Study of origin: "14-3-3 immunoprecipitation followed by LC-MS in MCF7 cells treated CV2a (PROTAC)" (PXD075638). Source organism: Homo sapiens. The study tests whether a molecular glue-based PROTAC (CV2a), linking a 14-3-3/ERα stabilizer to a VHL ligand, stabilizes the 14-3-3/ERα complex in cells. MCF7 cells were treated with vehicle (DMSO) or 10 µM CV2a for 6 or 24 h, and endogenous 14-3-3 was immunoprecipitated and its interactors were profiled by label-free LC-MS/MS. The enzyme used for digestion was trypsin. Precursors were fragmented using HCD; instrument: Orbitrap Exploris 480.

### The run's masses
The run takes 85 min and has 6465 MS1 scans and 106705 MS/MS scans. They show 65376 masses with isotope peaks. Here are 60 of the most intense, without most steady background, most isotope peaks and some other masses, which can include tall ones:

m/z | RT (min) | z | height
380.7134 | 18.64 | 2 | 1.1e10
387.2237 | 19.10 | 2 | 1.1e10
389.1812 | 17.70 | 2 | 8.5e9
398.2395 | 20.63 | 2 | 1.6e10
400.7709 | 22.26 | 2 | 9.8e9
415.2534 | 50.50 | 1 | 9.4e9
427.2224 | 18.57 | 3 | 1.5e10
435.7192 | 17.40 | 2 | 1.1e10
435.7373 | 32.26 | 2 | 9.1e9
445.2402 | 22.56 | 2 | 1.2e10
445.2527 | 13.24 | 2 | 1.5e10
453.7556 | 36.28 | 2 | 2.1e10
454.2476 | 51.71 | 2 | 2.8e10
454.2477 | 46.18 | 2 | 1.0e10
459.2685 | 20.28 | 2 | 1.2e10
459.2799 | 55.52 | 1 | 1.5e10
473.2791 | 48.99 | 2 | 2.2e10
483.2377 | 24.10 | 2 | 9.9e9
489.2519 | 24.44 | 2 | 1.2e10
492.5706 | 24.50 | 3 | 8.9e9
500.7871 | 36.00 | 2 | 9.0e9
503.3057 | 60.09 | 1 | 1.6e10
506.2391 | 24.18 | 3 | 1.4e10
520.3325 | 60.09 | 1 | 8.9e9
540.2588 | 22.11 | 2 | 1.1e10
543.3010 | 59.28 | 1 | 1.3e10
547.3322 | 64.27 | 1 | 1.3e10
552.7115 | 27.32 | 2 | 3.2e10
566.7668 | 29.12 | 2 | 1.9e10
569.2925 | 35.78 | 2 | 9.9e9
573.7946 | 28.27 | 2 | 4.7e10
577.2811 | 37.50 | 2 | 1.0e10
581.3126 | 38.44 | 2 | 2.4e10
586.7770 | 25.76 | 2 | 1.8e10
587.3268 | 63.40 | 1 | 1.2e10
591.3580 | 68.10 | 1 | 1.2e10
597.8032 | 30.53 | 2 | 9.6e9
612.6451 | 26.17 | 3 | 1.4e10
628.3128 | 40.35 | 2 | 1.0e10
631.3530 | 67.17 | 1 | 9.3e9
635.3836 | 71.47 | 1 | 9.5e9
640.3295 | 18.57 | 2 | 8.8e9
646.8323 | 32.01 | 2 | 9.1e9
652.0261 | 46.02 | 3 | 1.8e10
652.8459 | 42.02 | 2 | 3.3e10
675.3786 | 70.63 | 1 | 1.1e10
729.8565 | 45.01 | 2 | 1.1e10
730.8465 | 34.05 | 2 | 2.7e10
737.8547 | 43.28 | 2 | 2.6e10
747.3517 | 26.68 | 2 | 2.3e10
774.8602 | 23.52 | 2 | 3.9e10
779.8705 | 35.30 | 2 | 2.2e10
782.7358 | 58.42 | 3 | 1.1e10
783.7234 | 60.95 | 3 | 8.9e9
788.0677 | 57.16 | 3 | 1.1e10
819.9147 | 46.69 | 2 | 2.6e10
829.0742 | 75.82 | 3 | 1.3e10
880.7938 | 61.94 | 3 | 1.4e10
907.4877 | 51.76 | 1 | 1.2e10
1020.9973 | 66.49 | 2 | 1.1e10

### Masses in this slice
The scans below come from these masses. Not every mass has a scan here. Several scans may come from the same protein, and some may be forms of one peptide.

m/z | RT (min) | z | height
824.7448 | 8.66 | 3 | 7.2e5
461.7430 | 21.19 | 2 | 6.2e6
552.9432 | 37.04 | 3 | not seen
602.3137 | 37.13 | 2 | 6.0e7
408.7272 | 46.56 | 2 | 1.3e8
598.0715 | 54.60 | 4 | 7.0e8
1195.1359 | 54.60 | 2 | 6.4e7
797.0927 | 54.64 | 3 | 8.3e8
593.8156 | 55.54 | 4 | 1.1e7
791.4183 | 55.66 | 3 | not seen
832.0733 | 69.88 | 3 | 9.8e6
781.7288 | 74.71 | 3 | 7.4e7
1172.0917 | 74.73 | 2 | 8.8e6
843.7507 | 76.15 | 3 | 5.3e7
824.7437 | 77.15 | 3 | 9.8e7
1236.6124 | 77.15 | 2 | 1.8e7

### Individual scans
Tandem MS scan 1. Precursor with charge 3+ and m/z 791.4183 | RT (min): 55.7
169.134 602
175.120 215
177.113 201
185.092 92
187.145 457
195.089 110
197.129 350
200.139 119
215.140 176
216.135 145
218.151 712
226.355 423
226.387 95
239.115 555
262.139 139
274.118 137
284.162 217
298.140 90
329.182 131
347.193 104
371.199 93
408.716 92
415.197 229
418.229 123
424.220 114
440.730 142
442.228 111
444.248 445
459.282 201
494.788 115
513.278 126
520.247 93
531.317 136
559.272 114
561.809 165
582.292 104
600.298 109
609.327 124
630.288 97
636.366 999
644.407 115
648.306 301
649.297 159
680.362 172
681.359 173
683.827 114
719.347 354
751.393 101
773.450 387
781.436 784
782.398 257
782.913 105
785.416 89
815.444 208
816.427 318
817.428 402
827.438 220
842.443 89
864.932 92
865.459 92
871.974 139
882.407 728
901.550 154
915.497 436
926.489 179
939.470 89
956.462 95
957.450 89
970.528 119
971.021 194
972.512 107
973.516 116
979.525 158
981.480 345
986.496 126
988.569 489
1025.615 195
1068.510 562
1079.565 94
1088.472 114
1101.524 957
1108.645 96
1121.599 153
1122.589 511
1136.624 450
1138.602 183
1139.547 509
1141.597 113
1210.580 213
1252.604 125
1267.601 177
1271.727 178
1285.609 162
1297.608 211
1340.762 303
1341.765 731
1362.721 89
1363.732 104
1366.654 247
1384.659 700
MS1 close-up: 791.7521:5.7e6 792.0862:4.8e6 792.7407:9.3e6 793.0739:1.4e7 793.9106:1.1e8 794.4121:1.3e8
Peak identities: 218.151 [y2 +AK]; 347.193 [y3 +E]; 418.229 [y4 +A]; 531.317 [y5 +L]; 644.407 [y6 +I]; 773.450 [y7 +E]; 901.550 [y8 +K]; 988.569 [y9 +S]; 494.788 [y9++]; 1271.727 [y12 +PSV]; 636.366 [y12++]; 751.393 [y14++ +DD]; 815.444 [y15++ +K]; 871.974 [y16++ +L]; 915.497 [y17++ +S]; 979.525 [y18++ +Q]; 415.197 [b4]; 630.288 [b6 +QS]; 986.496 [b9 +LKD]; 1101.524 [b10 +D]; 1285.609 [b12 +PS]; 1384.659 [b13 +V]; 864.932 [b16++ +SKE]; 200.139 [y2-H2O]; 329.182 [y3-H2O]; 970.528 [y18-H2O++]; 971.021 [y18-NH3++]; 1267.601 [b12-H2O]; 1366.654 [b13-H2O]; 683.827 [b13-H2O++]; 274.118 [a3]; 785.416 [parent-H2O+++]; 284.162 [int. PSV]; 444.248 [int. SLKD]
Best candidate: N(-17.03)GFIQSLKDDPSVSKEILAEAK
Chance of being right: 60%
Alternatives: NGFIQ(-17.03)SLKDDPSVSKEILAEAK, probability 10%; something unlisted, probability 30%
Too few site-determining ions to place the modification firmly.
From: Immunoglobulin G-binding protein A (spa, P38507, Staphylococcus aureus), a common contaminant, if the peptide is right

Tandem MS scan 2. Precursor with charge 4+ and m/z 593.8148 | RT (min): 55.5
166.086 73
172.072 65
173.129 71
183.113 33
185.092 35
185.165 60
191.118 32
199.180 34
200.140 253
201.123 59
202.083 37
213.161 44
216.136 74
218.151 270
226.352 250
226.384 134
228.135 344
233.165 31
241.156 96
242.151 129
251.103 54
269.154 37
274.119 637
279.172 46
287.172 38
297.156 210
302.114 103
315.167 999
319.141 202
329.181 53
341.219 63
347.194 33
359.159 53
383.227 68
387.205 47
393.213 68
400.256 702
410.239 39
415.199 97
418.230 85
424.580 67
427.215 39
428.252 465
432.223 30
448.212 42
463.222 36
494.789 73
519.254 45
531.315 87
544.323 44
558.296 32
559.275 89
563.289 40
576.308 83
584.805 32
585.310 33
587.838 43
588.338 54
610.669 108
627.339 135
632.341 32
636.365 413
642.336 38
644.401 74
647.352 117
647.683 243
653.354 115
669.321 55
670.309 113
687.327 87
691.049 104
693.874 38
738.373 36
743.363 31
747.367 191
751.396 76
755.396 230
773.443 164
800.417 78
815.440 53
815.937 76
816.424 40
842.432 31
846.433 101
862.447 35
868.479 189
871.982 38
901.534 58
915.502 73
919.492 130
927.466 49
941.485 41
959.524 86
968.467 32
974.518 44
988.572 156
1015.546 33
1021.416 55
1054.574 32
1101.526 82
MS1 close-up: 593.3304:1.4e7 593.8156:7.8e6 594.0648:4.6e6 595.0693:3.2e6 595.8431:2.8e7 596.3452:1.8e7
Peak identities: 218.151 [y2 +AK]; 347.194 [y3 +E]; 418.230 [y4 +A]; 531.315 [y5 +L]; 644.401 [y6 +I]; 773.443 [y7 +E]; 901.534 [y8 +K]; 988.572 [y9 +S]; 494.789 [y9++]; 544.323 [y10++ +V]; 587.838 [y11++ +S]; 636.365 [y12++ +P]; 424.580 [y12+++]; 693.874 [y13++ +D]; 751.396 [y14++ +D]; 815.440 [y15++ +K]; 871.982 [y16++ +L]; 915.502 [y17++ +S]; 610.669 [y17+++]; 647.683 [y18+++ +Q(-17.03)]; 172.072 [b2 +NG]; 319.141 [b3 +F]; 432.223 [b4 +I]; 1101.526 [b10]; 200.140 [y2-H2O]; 201.123 [y2-NH3]; 329.181 [y3-H2O]; 302.114 [b3-NH3]; 415.199 [b4-NH3]; 359.159 [int. KDD]; 588.338 [y11++ isotope]; 815.937 [y15++ isotope]
Best candidate: NGFIQ(-17.03)SLKDDPSVSKEILAEAK
Chance of being right: 75%
Alternatives: something unlisted, probability 25%
From: Immunoglobulin G-binding protein A (spa, P38507, Staphylococcus aureus), a common contaminant, if the peptide is right

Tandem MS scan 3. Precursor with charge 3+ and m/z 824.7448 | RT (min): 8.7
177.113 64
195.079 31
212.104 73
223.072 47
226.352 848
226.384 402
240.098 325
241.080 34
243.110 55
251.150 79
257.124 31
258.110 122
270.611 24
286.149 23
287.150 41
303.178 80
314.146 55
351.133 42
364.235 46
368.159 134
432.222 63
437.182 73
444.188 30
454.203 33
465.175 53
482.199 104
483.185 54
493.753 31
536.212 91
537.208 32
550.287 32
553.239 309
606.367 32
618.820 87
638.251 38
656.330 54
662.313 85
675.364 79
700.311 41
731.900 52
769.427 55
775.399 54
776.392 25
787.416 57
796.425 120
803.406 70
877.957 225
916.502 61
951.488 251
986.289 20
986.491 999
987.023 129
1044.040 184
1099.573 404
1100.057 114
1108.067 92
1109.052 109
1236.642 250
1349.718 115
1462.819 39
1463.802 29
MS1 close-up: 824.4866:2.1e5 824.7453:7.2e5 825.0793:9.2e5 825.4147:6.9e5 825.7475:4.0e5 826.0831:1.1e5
Peak identities: 303.178 [y2 +QR]; 432.222 [y3 +E]; 662.313 [y5 +TE]; 775.399 [y6 +L]; 986.491 [y8 +PN]; 493.753 [y8++]; 1099.573 [y9 +L]; 550.287 [y9++]; 1236.642 [y10 +H]; 618.820 [y10++]; 1349.718 [y11 +L]; 675.364 [y11++]; 1462.819 [y12 +I]; 731.900 [y12++]; 796.425 [y13++ +E]; 877.957 [y14++ +Y]; 951.488 [y15++ +F]; 987.023 [y16++ +A]; 1044.040 [y17++ +N]; 1108.067 [y18++ +Q]; 258.110 [b2 +EQ]; 286.149 [y2-NH3]; 787.416 [y13-H2O++]; 240.098 [b2-H2O]; 241.080 [b2-NH3]; 368.159 [b3-H2O]; 482.199 [b4-H2O]; 483.185 [b4-NH3]; 553.239 [b5-H2O]; 700.311 [b6-H2O]; 212.104 [int. PN]; 243.110 [int. QN]; 251.150 [int. LH]; 257.124 [int. QQ]; 314.146 [int. QNA]; 364.235 [int. ILH]
Best candidate: EQQNAFYEILHLPNLTEEQR
Chance of being right: 99%
From: Immunoglobulin G-binding protein A (spa, P38507, Staphylococcus aureus), a common contaminant

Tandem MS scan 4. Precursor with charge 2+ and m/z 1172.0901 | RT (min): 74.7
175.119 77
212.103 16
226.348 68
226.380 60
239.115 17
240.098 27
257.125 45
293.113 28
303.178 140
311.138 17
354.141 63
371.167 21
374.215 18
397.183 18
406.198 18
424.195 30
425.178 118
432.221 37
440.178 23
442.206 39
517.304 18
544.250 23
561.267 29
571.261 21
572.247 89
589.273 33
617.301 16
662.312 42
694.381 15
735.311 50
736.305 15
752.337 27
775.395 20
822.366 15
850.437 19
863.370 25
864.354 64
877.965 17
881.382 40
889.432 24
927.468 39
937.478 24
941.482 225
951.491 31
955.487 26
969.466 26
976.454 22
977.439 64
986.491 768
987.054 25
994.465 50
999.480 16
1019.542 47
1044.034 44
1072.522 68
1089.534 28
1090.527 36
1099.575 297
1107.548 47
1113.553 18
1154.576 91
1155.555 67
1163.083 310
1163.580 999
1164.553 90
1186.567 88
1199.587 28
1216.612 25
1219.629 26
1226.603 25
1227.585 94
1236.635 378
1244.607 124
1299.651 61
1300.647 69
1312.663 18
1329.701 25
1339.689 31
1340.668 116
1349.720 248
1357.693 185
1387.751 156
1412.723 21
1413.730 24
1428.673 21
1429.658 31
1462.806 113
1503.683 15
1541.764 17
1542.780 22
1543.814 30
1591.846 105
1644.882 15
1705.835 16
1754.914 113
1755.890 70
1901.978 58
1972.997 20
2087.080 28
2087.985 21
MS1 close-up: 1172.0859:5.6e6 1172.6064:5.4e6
Compared with scan 3, this peptide measures about 129.05 Da lighter. Shared peaks include scan 3's y8, y9, y10, y11, y12, y14++, y15++ and y17++.
Peak identities: 175.119 [y1 +R]; 303.178 [y2 +Q]; 432.221 [y3 +E]; 561.267 [y4 +E]; 662.312 [y5 +T]; 775.395 [y6 +L]; 889.432 [y7 +N]; 986.491 [y8 +P]; 1099.575 [y9 +L]; 1236.635 [y10 +H]; 1349.720 [y11 +L]; 1462.806 [y12 +I]; 1591.846 [y13 +E]; 1754.914 [y14 +Y]; 877.965 [y14++]; 1901.978 [y15 +F]; 951.491 [y15++]; 1044.034 [y17++ +NA]; 257.125 [b2 +QQ]; 371.167 [b3 +N]; 442.206 [b4 +A]; 589.273 [b5 +F]; 752.337 [b6 +Y]; 881.382 [b7 +E]; 994.465 [b8 +I]; 1107.548 [b9 +L]; 1244.607 [b10 +H]; 1357.693 [b11 +L]; 969.466 [y8-NH3]; 239.115 [b2-H2O]; 240.098 [b2-NH3]; 354.141 [b3-NH3]; 424.195 [b4-H2O]; 425.178 [b4-NH3]; 571.261 [b5-H2O]; 572.247 [b5-NH3]; 735.311 [b6-NH3]; 863.370 [b7-H2O]; 864.354 [b7-NH3]; 976.454 [b8-H2O]; 977.439 [b8-NH3]; 1089.534 [b9-H2O]; 1090.527 [b9-NH3]; 1226.603 [b10-H2O]; 1227.585 [b10-NH3]; 1339.689 [b11-H2O]; 1340.668 [b11-NH3]; 1216.612 [a10]; 1329.701 [a11]; 1163.083 [parent-H2O++]; 1163.580 [parent-NH3++]; 212.103 [int. PN]; 293.113 [int. YE]; 311.138 [int. FY]; 406.198 [int. YEI]
Best candidate: QQNAFYEILHLPNLTEEQR
Chance of being right: 99%
From: Immunoglobulin G-binding protein A (spa, P38507, Staphylococcus aureus), a common contaminant

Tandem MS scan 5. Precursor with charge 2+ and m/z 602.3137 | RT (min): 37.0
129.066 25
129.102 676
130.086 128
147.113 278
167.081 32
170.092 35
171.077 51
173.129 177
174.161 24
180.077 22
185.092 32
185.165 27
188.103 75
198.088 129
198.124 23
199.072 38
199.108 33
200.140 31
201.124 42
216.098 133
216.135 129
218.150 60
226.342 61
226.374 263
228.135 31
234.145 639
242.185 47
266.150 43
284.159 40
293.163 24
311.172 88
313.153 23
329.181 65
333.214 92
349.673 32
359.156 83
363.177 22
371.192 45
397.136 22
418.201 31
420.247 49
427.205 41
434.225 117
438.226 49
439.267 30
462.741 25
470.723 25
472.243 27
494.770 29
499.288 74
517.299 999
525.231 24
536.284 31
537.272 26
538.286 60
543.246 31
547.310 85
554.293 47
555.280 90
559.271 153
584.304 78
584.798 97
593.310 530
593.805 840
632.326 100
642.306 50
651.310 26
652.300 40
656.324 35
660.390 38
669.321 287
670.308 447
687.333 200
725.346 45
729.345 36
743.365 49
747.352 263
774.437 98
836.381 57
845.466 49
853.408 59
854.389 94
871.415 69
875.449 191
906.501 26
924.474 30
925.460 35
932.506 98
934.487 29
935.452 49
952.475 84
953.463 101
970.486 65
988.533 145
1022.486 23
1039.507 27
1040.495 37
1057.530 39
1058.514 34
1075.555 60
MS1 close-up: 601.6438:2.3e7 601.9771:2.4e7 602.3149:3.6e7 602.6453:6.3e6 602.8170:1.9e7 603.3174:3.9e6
Peak identities: 147.113 [y1 +K]; 234.145 [y2 +S]; 333.214 [y3 +V]; 420.247 [y4 +S]; 517.299 [y5 +P]; 632.326 [y6 +D]; 747.352 [y7 +D]; 875.449 [y8 +K]; 438.226 [y8++]; 988.533 [y9 +L]; 494.770 [y9++]; 1075.555 [y10 +S]; 538.286 [y10++]; 216.098 [b2 +QS]; 329.181 [b3 +L]; 687.333 [b6 +KDD]; 871.415 [b8 +PS]; 970.486 [b9 +V]; 129.102 [y1-H2O]; 130.086 [y1-NH3]; 216.135 [y2-H2O]; 499.288 [y5-H2O]; 729.345 [y7-H2O]; 198.088 [b2-H2O]; 199.072 [b2-NH3]; 311.172 [b3-H2O]; 439.267 [b4-H2O]; 554.293 [b5-H2O]; 555.280 [b5-NH3]; 669.321 [b6-H2O]; 670.308 [b6-NH3]; 853.408 [b8-H2O]; 854.389 [b8-NH3]; 427.205 [b8-H2O++]; 952.475 [b9-H2O]; 953.463 [b9-NH3]; 1039.507 [b10-H2O]; 1040.495 [b10-NH3]; 188.103 [a2]; 593.310 [parent-H2O++]; 593.805 [parent-NH3++]; 167.081 [int. PS-H2O]; 173.129 [int. SL-CO]; 185.092 [int. PS]; 201.124 [int. SL]; 242.185 [int. LK]; 266.150 [int. PSV-H2O]; 284.159 [int. PSV]; 359.156 [int. KDD]; 371.192 [int. PSVS]; 472.243 [int. LKDD]
Best candidate: QSLKDDPSVSK
Chance of being right: 99%
From: Immunoglobulin G-binding protein A (spa, P38507, Staphylococcus aureus), a common contaminant

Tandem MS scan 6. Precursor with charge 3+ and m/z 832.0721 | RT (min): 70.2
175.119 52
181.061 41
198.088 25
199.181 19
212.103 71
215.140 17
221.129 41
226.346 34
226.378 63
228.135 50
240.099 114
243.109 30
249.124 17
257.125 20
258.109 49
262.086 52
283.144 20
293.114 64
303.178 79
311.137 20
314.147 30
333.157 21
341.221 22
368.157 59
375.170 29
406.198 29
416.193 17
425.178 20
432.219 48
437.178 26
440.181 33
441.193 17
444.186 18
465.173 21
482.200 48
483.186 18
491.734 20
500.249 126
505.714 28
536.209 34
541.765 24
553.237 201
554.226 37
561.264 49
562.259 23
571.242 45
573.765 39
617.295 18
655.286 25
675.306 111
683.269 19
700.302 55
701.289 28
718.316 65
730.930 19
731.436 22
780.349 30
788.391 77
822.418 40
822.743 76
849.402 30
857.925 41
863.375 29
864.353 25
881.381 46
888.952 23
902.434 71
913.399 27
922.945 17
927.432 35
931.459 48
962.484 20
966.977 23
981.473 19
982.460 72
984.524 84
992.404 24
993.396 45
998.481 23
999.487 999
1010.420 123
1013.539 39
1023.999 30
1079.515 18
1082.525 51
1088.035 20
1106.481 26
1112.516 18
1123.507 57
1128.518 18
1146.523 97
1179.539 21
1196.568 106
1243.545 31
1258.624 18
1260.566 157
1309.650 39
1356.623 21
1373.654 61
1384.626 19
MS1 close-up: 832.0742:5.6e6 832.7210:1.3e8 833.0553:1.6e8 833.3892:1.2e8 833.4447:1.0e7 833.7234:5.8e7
Relative to scan 3, this peptide measures about 21.98 Da heavier. Recurring here: scan 3's b2, y2 and y3. Shifted by that mass, divided by the ion's charge: that scan's y10 to 1258.624, y14++ to 888.952, y15++ to 962.484.
Peak identities: 175.119 [y1 +R]; 303.178 [y2 +Q]; 432.219 [y3 +E]; 1258.624 [y10]; 888.952 [y14++]; 962.484 [y15++ +F]; 258.109 [b2 +EQ]; 571.242 [b5 +QNA]; 718.316 [b6 +F]; 881.381 [b7 +Y]; 1010.420 [b8 +E]; 1123.507 [b9 +I]; 1373.654 [b11 +LH]; 780.349 [y6-NH3]; 240.099 [b2-H2O]; 368.157 [b3-H2O]; 482.200 [b4-H2O]; 483.186 [b4-NH3]; 553.237 [b5-H2O]; 554.226 [b5-NH3]; 700.302 [b6-H2O]; 701.289 [b6-NH3]; 863.375 [b7-H2O]; 864.353 [b7-NH3]; 992.404 [b8-H2O]; 993.396 [b8-NH3]; 1106.481 [b9-NH3]; 1356.623 [b11-NH3]; 314.147 [int. QNA]; 333.157 [int. NAF]; 406.198 [int. YEI]; 440.181 [int. FYE]
Best candidate: EQQNAFYEILHLPNLTEEQR with a sodium ion in place of a proton (+21.982 Da); the site is not settled
Chance of being right: 85%
Alternatives: something unlisted, probability 15%
From: Immunoglobulin G-binding protein A (spa, P38507, Staphylococcus aureus), a common contaminant

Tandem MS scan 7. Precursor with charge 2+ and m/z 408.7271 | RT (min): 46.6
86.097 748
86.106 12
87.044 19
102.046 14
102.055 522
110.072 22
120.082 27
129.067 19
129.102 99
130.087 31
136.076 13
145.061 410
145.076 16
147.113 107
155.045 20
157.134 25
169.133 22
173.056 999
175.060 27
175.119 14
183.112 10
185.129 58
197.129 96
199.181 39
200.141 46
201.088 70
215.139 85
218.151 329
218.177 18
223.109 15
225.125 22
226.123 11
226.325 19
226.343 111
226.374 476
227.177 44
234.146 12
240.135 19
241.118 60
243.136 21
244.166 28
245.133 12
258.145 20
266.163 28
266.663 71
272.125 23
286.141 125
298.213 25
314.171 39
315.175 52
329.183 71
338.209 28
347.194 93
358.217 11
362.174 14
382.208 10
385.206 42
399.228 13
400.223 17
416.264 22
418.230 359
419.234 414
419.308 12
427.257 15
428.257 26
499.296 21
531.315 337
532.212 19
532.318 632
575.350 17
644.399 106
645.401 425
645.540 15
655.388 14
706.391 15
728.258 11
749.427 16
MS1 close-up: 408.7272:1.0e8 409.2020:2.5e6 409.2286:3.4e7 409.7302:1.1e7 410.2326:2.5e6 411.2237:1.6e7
Peak identities: 147.113 [y1 +K]; 218.151 [y2 +A]; 347.194 [y3 +E]; 418.230 [y4 +A]; 531.315 [y5 +L]; 266.163 [y5++]; 644.399 [y6 +I]; 173.056 [b1 +(+43.01)-E]; 286.141 [b2 +I]; 399.228 [b3 +L]; 129.102 [y1-H2O]; 130.087 [y1-NH3]; 200.141 [y2-H2O]; 329.183 [y3-H2O]; 400.223 [y4-H2O]; 145.061 [a1]; 258.145 [a2]; 157.134 [int. LA-CO]; 185.129 [int. LA]; 199.181 [int. IL-CO]; 201.088 [int. AE]; 227.177 [int. IL]; 272.125 [int. AEA]; 298.213 [int. ILA]; 314.171 [int. LAE]; 427.257 [int. ILAE]; 86.097 [imm. L/I]; 102.055 [imm. E]
Best candidate: (+43.01)-EILAEAK
Chance of being right: 75%
Alternatives: (+43.01)-ELLAEAK, probability 10%; something unlisted, probability 15%
Mass alone cannot separate the I and L versions.
From: Immunoglobulin G-binding protein A (spa, P38507, Staphylococcus aureus) (or a close relative), a common contaminant

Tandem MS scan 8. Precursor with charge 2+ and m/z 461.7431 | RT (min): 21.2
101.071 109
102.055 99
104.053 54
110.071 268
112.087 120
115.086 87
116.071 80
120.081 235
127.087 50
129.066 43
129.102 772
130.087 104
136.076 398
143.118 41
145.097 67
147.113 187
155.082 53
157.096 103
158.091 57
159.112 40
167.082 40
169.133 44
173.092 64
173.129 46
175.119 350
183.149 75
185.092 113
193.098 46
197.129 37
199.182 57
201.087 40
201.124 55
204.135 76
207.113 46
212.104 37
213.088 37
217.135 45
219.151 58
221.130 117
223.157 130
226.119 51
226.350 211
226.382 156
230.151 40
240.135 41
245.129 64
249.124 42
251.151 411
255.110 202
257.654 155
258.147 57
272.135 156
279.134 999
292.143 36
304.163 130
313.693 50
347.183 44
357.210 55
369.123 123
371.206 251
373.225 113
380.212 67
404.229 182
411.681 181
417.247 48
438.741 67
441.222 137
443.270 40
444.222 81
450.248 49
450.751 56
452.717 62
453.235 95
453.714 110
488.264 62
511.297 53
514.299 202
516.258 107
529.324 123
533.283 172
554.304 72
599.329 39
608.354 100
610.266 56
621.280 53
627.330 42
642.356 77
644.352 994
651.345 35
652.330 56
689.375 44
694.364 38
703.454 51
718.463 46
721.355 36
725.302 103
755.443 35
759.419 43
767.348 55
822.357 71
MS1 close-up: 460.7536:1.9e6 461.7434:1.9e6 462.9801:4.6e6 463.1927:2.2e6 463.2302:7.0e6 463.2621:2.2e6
Peak identities: 279.134 [y2 +PY]; 651.345 [y5 +PFK]; 404.229 [y6++ +R]; 272.135 [b2 +DR]; 516.258 [b4 +PF]; 644.352 [b5 +K]; 371.206 [b6++ +P]; 255.110 [b2-NH3]; 627.330 [b5-NH3]; 488.264 [a4]; 373.225 [int. PFK]; 529.324 [int. RPFK]; 112.087 [imm. R-NH3]; 120.081 [imm. F]; 136.076 [imm. Y]
Best candidate: DRPFKPY
Chance of being right: 98%
From: Phenylalanine--tRNA ligase alpha subunit (FARSA, Q9Y285)

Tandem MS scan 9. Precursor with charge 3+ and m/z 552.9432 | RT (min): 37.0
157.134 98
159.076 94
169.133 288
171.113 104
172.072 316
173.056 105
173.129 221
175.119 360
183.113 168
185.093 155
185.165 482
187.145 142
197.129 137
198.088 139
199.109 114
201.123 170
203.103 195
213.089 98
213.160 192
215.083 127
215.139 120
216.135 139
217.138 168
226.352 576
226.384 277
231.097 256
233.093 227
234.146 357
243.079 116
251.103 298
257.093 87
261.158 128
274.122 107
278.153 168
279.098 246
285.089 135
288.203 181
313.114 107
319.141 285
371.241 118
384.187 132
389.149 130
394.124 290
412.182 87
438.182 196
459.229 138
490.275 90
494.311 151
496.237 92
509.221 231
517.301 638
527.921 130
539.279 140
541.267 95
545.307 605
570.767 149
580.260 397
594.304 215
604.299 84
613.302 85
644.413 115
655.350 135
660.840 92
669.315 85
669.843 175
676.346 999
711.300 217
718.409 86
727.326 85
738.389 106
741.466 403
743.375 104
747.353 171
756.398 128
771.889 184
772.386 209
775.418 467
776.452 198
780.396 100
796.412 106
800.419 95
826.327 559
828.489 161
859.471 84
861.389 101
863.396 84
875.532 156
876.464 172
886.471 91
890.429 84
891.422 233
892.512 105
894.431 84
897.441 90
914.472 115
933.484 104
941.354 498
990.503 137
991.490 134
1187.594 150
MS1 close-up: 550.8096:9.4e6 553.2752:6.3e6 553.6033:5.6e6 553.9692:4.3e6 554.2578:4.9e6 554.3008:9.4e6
Peak identities: 234.146 [y2 +SK]; 517.301 [y5 +PSV]; 897.441 [y8 +KD(+21.98)D]; 613.302 [y11++ +QSL]; 669.843 [y12++ +I]; 743.375 [y13++ +F]; 771.889 [y14++ +G]; 172.072 [b2 +NG]; 319.141 [b3 +F]; 570.767 [b10++]; 216.135 [y2-H2O]; 604.299 [y11-H2O++]; 660.840 [y12-H2O++]; 747.353 [b14-NH3++]; 772.386 [y14++ isotope]
Best candidate: NGFIQSLKDDPSVSK with a sodium ion in place of a proton (+21.982 Da) (unlocalised)
Chance of being right: 40%
Alternatives: something unlisted, probability 60%
From: Immunoglobulin G-binding protein A (spa, P38507, Staphylococcus aureus), a common contaminant, if the peptide is right

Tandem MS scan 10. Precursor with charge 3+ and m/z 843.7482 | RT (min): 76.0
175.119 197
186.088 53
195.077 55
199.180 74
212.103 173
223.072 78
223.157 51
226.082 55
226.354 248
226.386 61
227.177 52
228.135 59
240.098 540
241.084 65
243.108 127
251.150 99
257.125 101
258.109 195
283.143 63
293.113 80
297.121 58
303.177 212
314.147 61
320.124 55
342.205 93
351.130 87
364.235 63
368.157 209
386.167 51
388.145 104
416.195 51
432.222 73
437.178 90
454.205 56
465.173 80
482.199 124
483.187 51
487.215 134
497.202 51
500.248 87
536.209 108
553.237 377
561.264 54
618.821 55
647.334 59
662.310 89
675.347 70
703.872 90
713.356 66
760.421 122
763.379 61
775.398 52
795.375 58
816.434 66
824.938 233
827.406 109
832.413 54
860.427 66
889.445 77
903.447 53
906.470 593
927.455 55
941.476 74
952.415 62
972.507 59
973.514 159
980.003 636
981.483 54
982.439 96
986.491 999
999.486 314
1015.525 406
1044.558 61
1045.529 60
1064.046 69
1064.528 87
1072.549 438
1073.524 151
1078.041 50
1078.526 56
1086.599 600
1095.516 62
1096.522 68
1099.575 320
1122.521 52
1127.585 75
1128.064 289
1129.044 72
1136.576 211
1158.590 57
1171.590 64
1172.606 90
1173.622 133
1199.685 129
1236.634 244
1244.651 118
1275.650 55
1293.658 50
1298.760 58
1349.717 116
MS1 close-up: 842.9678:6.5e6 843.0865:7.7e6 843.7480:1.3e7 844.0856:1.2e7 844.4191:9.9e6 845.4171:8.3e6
Against scan 3, the neutral mass is about 57.01 Da heavier. Shared peaks include that scan's b2, y2, y3, y5, y6, y8 and y9. Moved by the same mass, divided by the ion's charge: that scan's y10 to 1293.658, y10++ to 647.334, y11++ to 703.872, y12++ to 760.421, y13++ to 824.938.
Peak identities: 175.119 [y1 +R]; 303.177 [y2 +Q]; 432.222 [y3 +E]; 561.264 [y4 +E]; 662.310 [y5 +T]; 775.398 [y6 +L]; 889.445 [y7 +N]; 986.491 [y8 +P]; 1099.575 [y9 +L]; 1293.658 [y10 +H(+57.02)]; 647.334 [y10++]; 703.872 [y11++ +L]; 760.421 [y12++ +I]; 824.938 [y13++ +E]; 906.470 [y14++ +Y]; 980.003 [y15++ +F]; 1015.525 [y16++ +A]; 1072.549 [y17++ +N]; 1136.576 [y18++ +Q]; 258.109 [b2 +EQ]; 386.167 [b3 +Q]; 1275.650 [y10-H2O]; 816.434 [y13-NH3++]; 1064.046 [y17-NH3++]; 1128.064 [y18-NH3++]; 240.098 [b2-H2O]; 241.084 [b2-NH3]; 368.157 [b3-H2O]; 482.199 [b4-H2O]; 483.187 [b4-NH3]; 553.237 [b5-H2O]; 763.379 [b12-H2O++]; 186.088 [int. NA]; 199.180 [int. IL-CO]; 212.103 [int. PN]; 227.177 [int. IL]; 228.135 [int. NL]; 243.108 [int. QN]; 257.125 [int. QQ]; 293.113 [int. YE]; 314.147 [int. QNA]
Best candidate: EQQNAFYEILH(+57.02)LPNLTEEQR
Chance of being right: 60%
Alternatives: EQQNAFYE(+57.02)ILHLPNLTEEQR, probability 10%; something unlisted, probability 30%
Too few site-determining ions to place the modification firmly.
From: Immunoglobulin G-binding protein A (spa, P38507, Staphylococcus aureus), a common contaminant, if the peptide is right

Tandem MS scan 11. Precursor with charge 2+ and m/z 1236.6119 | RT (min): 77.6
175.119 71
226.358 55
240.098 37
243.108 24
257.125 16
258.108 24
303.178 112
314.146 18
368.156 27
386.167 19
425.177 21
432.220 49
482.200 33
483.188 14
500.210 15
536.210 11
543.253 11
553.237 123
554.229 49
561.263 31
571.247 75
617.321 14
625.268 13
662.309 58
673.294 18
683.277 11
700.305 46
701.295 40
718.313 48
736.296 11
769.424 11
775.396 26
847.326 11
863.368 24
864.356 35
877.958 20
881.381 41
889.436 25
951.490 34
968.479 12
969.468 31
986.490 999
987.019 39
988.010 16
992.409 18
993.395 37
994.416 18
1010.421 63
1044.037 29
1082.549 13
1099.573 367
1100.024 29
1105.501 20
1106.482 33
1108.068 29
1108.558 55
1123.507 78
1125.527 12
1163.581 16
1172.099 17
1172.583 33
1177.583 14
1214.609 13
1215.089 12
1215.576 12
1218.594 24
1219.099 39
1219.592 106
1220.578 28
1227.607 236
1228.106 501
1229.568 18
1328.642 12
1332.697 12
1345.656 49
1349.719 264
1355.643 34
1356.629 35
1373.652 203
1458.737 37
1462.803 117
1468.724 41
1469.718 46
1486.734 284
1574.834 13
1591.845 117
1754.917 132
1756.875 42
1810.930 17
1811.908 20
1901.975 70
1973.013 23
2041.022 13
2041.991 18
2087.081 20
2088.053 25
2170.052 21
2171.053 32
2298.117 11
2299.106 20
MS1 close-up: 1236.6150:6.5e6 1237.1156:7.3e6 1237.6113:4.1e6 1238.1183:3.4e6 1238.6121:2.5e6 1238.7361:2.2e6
Same neutral mass as scan 3, in a different charge state, but 69 min later. Recurring here: scan 3's y9, y11, y12, y14++, y15++, y16++, y17++ and y18++.
Peak identities: 175.119 [y1 +R]; 303.178 [y2 +Q]; 432.220 [y3 +E]; 561.263 [y4 +E]; 662.309 [y5 +T]; 775.396 [y6 +L]; 889.436 [y7 +N]; 986.490 [y8 +P]; 1099.573 [y9 +L]; 1349.719 [y11 +LH]; 1462.803 [y12 +I]; 1591.845 [y13 +E]; 1754.917 [y14 +Y]; 877.958 [y14++]; 1901.975 [y15 +F]; 951.490 [y15++]; 1973.013 [y16 +A]; 987.019 [y16++]; 1044.037 [y17++ +N]; 1108.068 [y18++ +Q]; 1172.099 [y19++ +Q]; 258.108 [b2 +EQ]; 386.167 [b3 +Q]; 500.210 [b4 +N]; 571.247 [b5 +A]; 718.313 [b6 +F]; 881.381 [b7 +Y]; 1010.421 [b8 +E]; 1123.507 [b9 +I]; 1373.652 [b11 +LH]; 1486.734 [b12 +L]; 1810.930 [b15 +PNL]; 2041.022 [b17 +TE]; 2170.052 [b18 +E]; 2298.117 [b19 +Q]; 543.253 [y4-H2O]; 968.479 [y8-H2O]; 969.468 [y8-NH3]; 1082.549 [y9-NH3]; 1332.697 [y11-NH3]; 1574.834 [y13-NH3]; 1163.581 [y19-NH3++]; 240.098 [b2-H2O]; 368.156 [b3-H2O]; 482.200 [b4-H2O]; 483.188 [b4-NH3]; 553.237 [b5-H2O]; 700.305 [b6-H2O]; 701.295 [b6-NH3]; 863.368 [b7-H2O]; 864.356 [b7-NH3]; 992.409 [b8-H2O]; 993.395 [b8-NH3]; 1105.501 [b9-H2O]; 1106.482 [b9-NH3]; 1355.643 [b11-H2O]; 1356.629 [b11-NH3]; 1468.724 [b12-H2O]; 1469.718 [b12-NH3]; 1345.656 [a11]; 1458.737 [a12]; 1227.607 [parent-H2O++]; 1228.106 [parent-NH3++]; 243.108 [int. QN]; 257.125 [int. QQ]; 314.146 [int. QNA]; 2171.053 [b18 isotope]; 2299.106 [b19 isotope]
Best candidate: EQQNAFYEILHLPNLTEEQR
Chance of being right: 99%
From: Immunoglobulin G-binding protein A (spa, P38507, Staphylococcus aureus), a common contaminant

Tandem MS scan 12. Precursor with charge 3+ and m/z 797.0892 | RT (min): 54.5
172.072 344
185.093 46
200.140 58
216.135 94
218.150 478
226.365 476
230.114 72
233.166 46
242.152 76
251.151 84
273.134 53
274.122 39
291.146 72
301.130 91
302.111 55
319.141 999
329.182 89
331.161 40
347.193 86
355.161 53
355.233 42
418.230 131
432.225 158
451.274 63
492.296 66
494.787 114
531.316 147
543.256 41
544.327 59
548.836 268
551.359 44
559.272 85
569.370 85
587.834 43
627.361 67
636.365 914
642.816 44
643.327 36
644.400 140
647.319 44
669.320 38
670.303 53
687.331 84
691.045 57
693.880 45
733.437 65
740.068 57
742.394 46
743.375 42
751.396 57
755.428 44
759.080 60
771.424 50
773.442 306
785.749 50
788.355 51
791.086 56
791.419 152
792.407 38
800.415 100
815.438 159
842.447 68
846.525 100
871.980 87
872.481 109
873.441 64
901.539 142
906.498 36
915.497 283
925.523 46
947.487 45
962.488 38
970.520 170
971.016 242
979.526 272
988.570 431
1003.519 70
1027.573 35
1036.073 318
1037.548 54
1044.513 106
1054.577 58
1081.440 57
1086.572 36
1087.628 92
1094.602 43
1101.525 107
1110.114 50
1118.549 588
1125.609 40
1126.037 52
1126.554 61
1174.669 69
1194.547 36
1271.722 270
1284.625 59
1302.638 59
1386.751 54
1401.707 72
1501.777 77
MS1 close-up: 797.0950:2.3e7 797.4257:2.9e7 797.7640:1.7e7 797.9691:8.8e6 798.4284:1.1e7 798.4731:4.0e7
Peak identities: 218.150 [y2 +AK]; 347.193 [y3 +E]; 418.230 [y4 +A]; 531.316 [y5 +L]; 644.400 [y6 +I]; 773.442 [y7 +E]; 901.539 [y8 +K]; 451.274 [y8++]; 988.570 [y9 +S]; 494.787 [y9++]; 1087.628 [y10 +V]; 544.327 [y10++]; 1174.669 [y11 +S]; 587.834 [y11++]; 1271.722 [y12 +P]; 636.365 [y12++]; 1386.751 [y13 +D]; 693.880 [y13++]; 1501.777 [y14 +D]; 751.396 [y14++]; 815.438 [y15++ +K]; 871.980 [y16++ +L]; 915.497 [y17++ +S]; 979.526 [y18++ +Q]; 1036.073 [y19++ +I]; 691.045 [y19+++]; 740.068 [y20+++ +F]; 759.080 [y21+++ +G]; 172.072 [b2 +NG]; 319.141 [b3 +F]; 432.225 [b4 +I]; 647.319 [b6 +QS]; 1003.519 [b9 +LKD]; 1118.549 [b10 +D]; 1302.638 [b12 +PS]; 1401.707 [b13 +V]; 873.441 [b16++ +SKE]; 1086.572 [b20++]; 200.140 [y2-H2O]; 329.182 [y3-H2O]; 755.428 [y7-H2O]; 906.498 [y17-H2O++]; 970.520 [y18-H2O++]; 971.016 [y18-NH3++]; 301.130 [b3-H2O]; 302.111 [b3-NH3]; 543.256 [b5-NH3]; 742.394 [b7-H2O]; 743.375 [b7-NH3]; 1101.525 [b10-NH3]; 1284.625 [b12-H2O]; 642.816 [b12-H2O++]; 800.415 [b15-NH3++]; 291.146 [a3]; 791.086 [parent-H2O+++]; 791.419 [parent-NH3+++]; 185.093 [int. PS]; 216.135 [int. SK]; 242.152 [int. IQ]; 872.481 [y16++ isotope]
Best candidate: NGFIQSLKDDPSVSKEILAEAK
Chance of being right: 99%
From: Immunoglobulin G-binding protein A (spa, P38507, Staphylococcus aureus), a common contaminant

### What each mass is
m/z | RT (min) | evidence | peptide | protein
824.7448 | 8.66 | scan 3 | EQQNAFYEILHLPNLTEEQR | spa of Staphylococcus aureus, a contaminant
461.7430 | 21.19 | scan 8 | DRPFKPY | FARSA
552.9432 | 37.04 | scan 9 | NGFIQSLKDDPSVSK with a sodium ion in place of a proton (+21.982 Da); the site is not settled (only a guess) | spa of Staphylococcus aureus, a contaminant, if the peptide is right
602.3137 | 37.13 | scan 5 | QSLKDDPSVSK | spa of Staphylococcus aureus, a contaminant
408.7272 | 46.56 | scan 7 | (+43.01)-EILAEAK (I or L uncertain) | spa of Staphylococcus aureus (or a close relative), a contaminant
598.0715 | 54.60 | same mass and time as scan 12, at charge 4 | NGFIQSLKDDPSVSKEILAEAK | spa of Staphylococcus aureus, a contaminant
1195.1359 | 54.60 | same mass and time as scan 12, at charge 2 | NGFIQSLKDDPSVSKEILAEAK | spa of Staphylococcus aureus, a contaminant
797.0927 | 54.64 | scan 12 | NGFIQSLKDDPSVSKEILAEAK | spa of Staphylococcus aureus, a contaminant
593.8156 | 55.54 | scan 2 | NGFIQ(-17.03)SLKDDPSVSKEILAEAK (uncertain) | spa of Staphylococcus aureus, a contaminant, if the peptide is right
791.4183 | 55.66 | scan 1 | N(-17.03)GFIQSLKDDPSVSKEILAEAK (uncertain) | spa of Staphylococcus aureus, a contaminant, if the peptide is right
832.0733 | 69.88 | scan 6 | EQQNAFYEILHLPNLTEEQR + a sodium ion in place of a proton (+21.982 Da) (site open) | spa of Staphylococcus aureus, a contaminant
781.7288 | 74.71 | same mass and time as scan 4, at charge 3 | QQNAFYEILHLPNLTEEQR | spa of Staphylococcus aureus, a contaminant
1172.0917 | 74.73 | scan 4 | QQNAFYEILHLPNLTEEQR | spa of Staphylococcus aureus, a contaminant
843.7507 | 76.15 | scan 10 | EQQNAFYEILH(+57.02)LPNLTEEQR (uncertain) | spa of Staphylococcus aureus, a contaminant, if the peptide is right
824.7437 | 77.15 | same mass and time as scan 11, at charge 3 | EQQNAFYEILHLPNLTEEQR | spa of Staphylococcus aureus, a contaminant
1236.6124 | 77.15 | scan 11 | EQQNAFYEILHLPNLTEEQR | spa of Staphylococcus aureus, a contaminant

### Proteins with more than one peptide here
- Scans 3, 4, 5, 6, 7, 11 and 12: 5 peptides of Immunoglobulin G-binding protein A (spa, P38507, Staphylococcus aureus), a common contaminant. These scans cover residues 277-318 of its 508 residues. 1 of the peptides could also come from a close relative. Scans 1, 2, 9 and 10 may belong here too.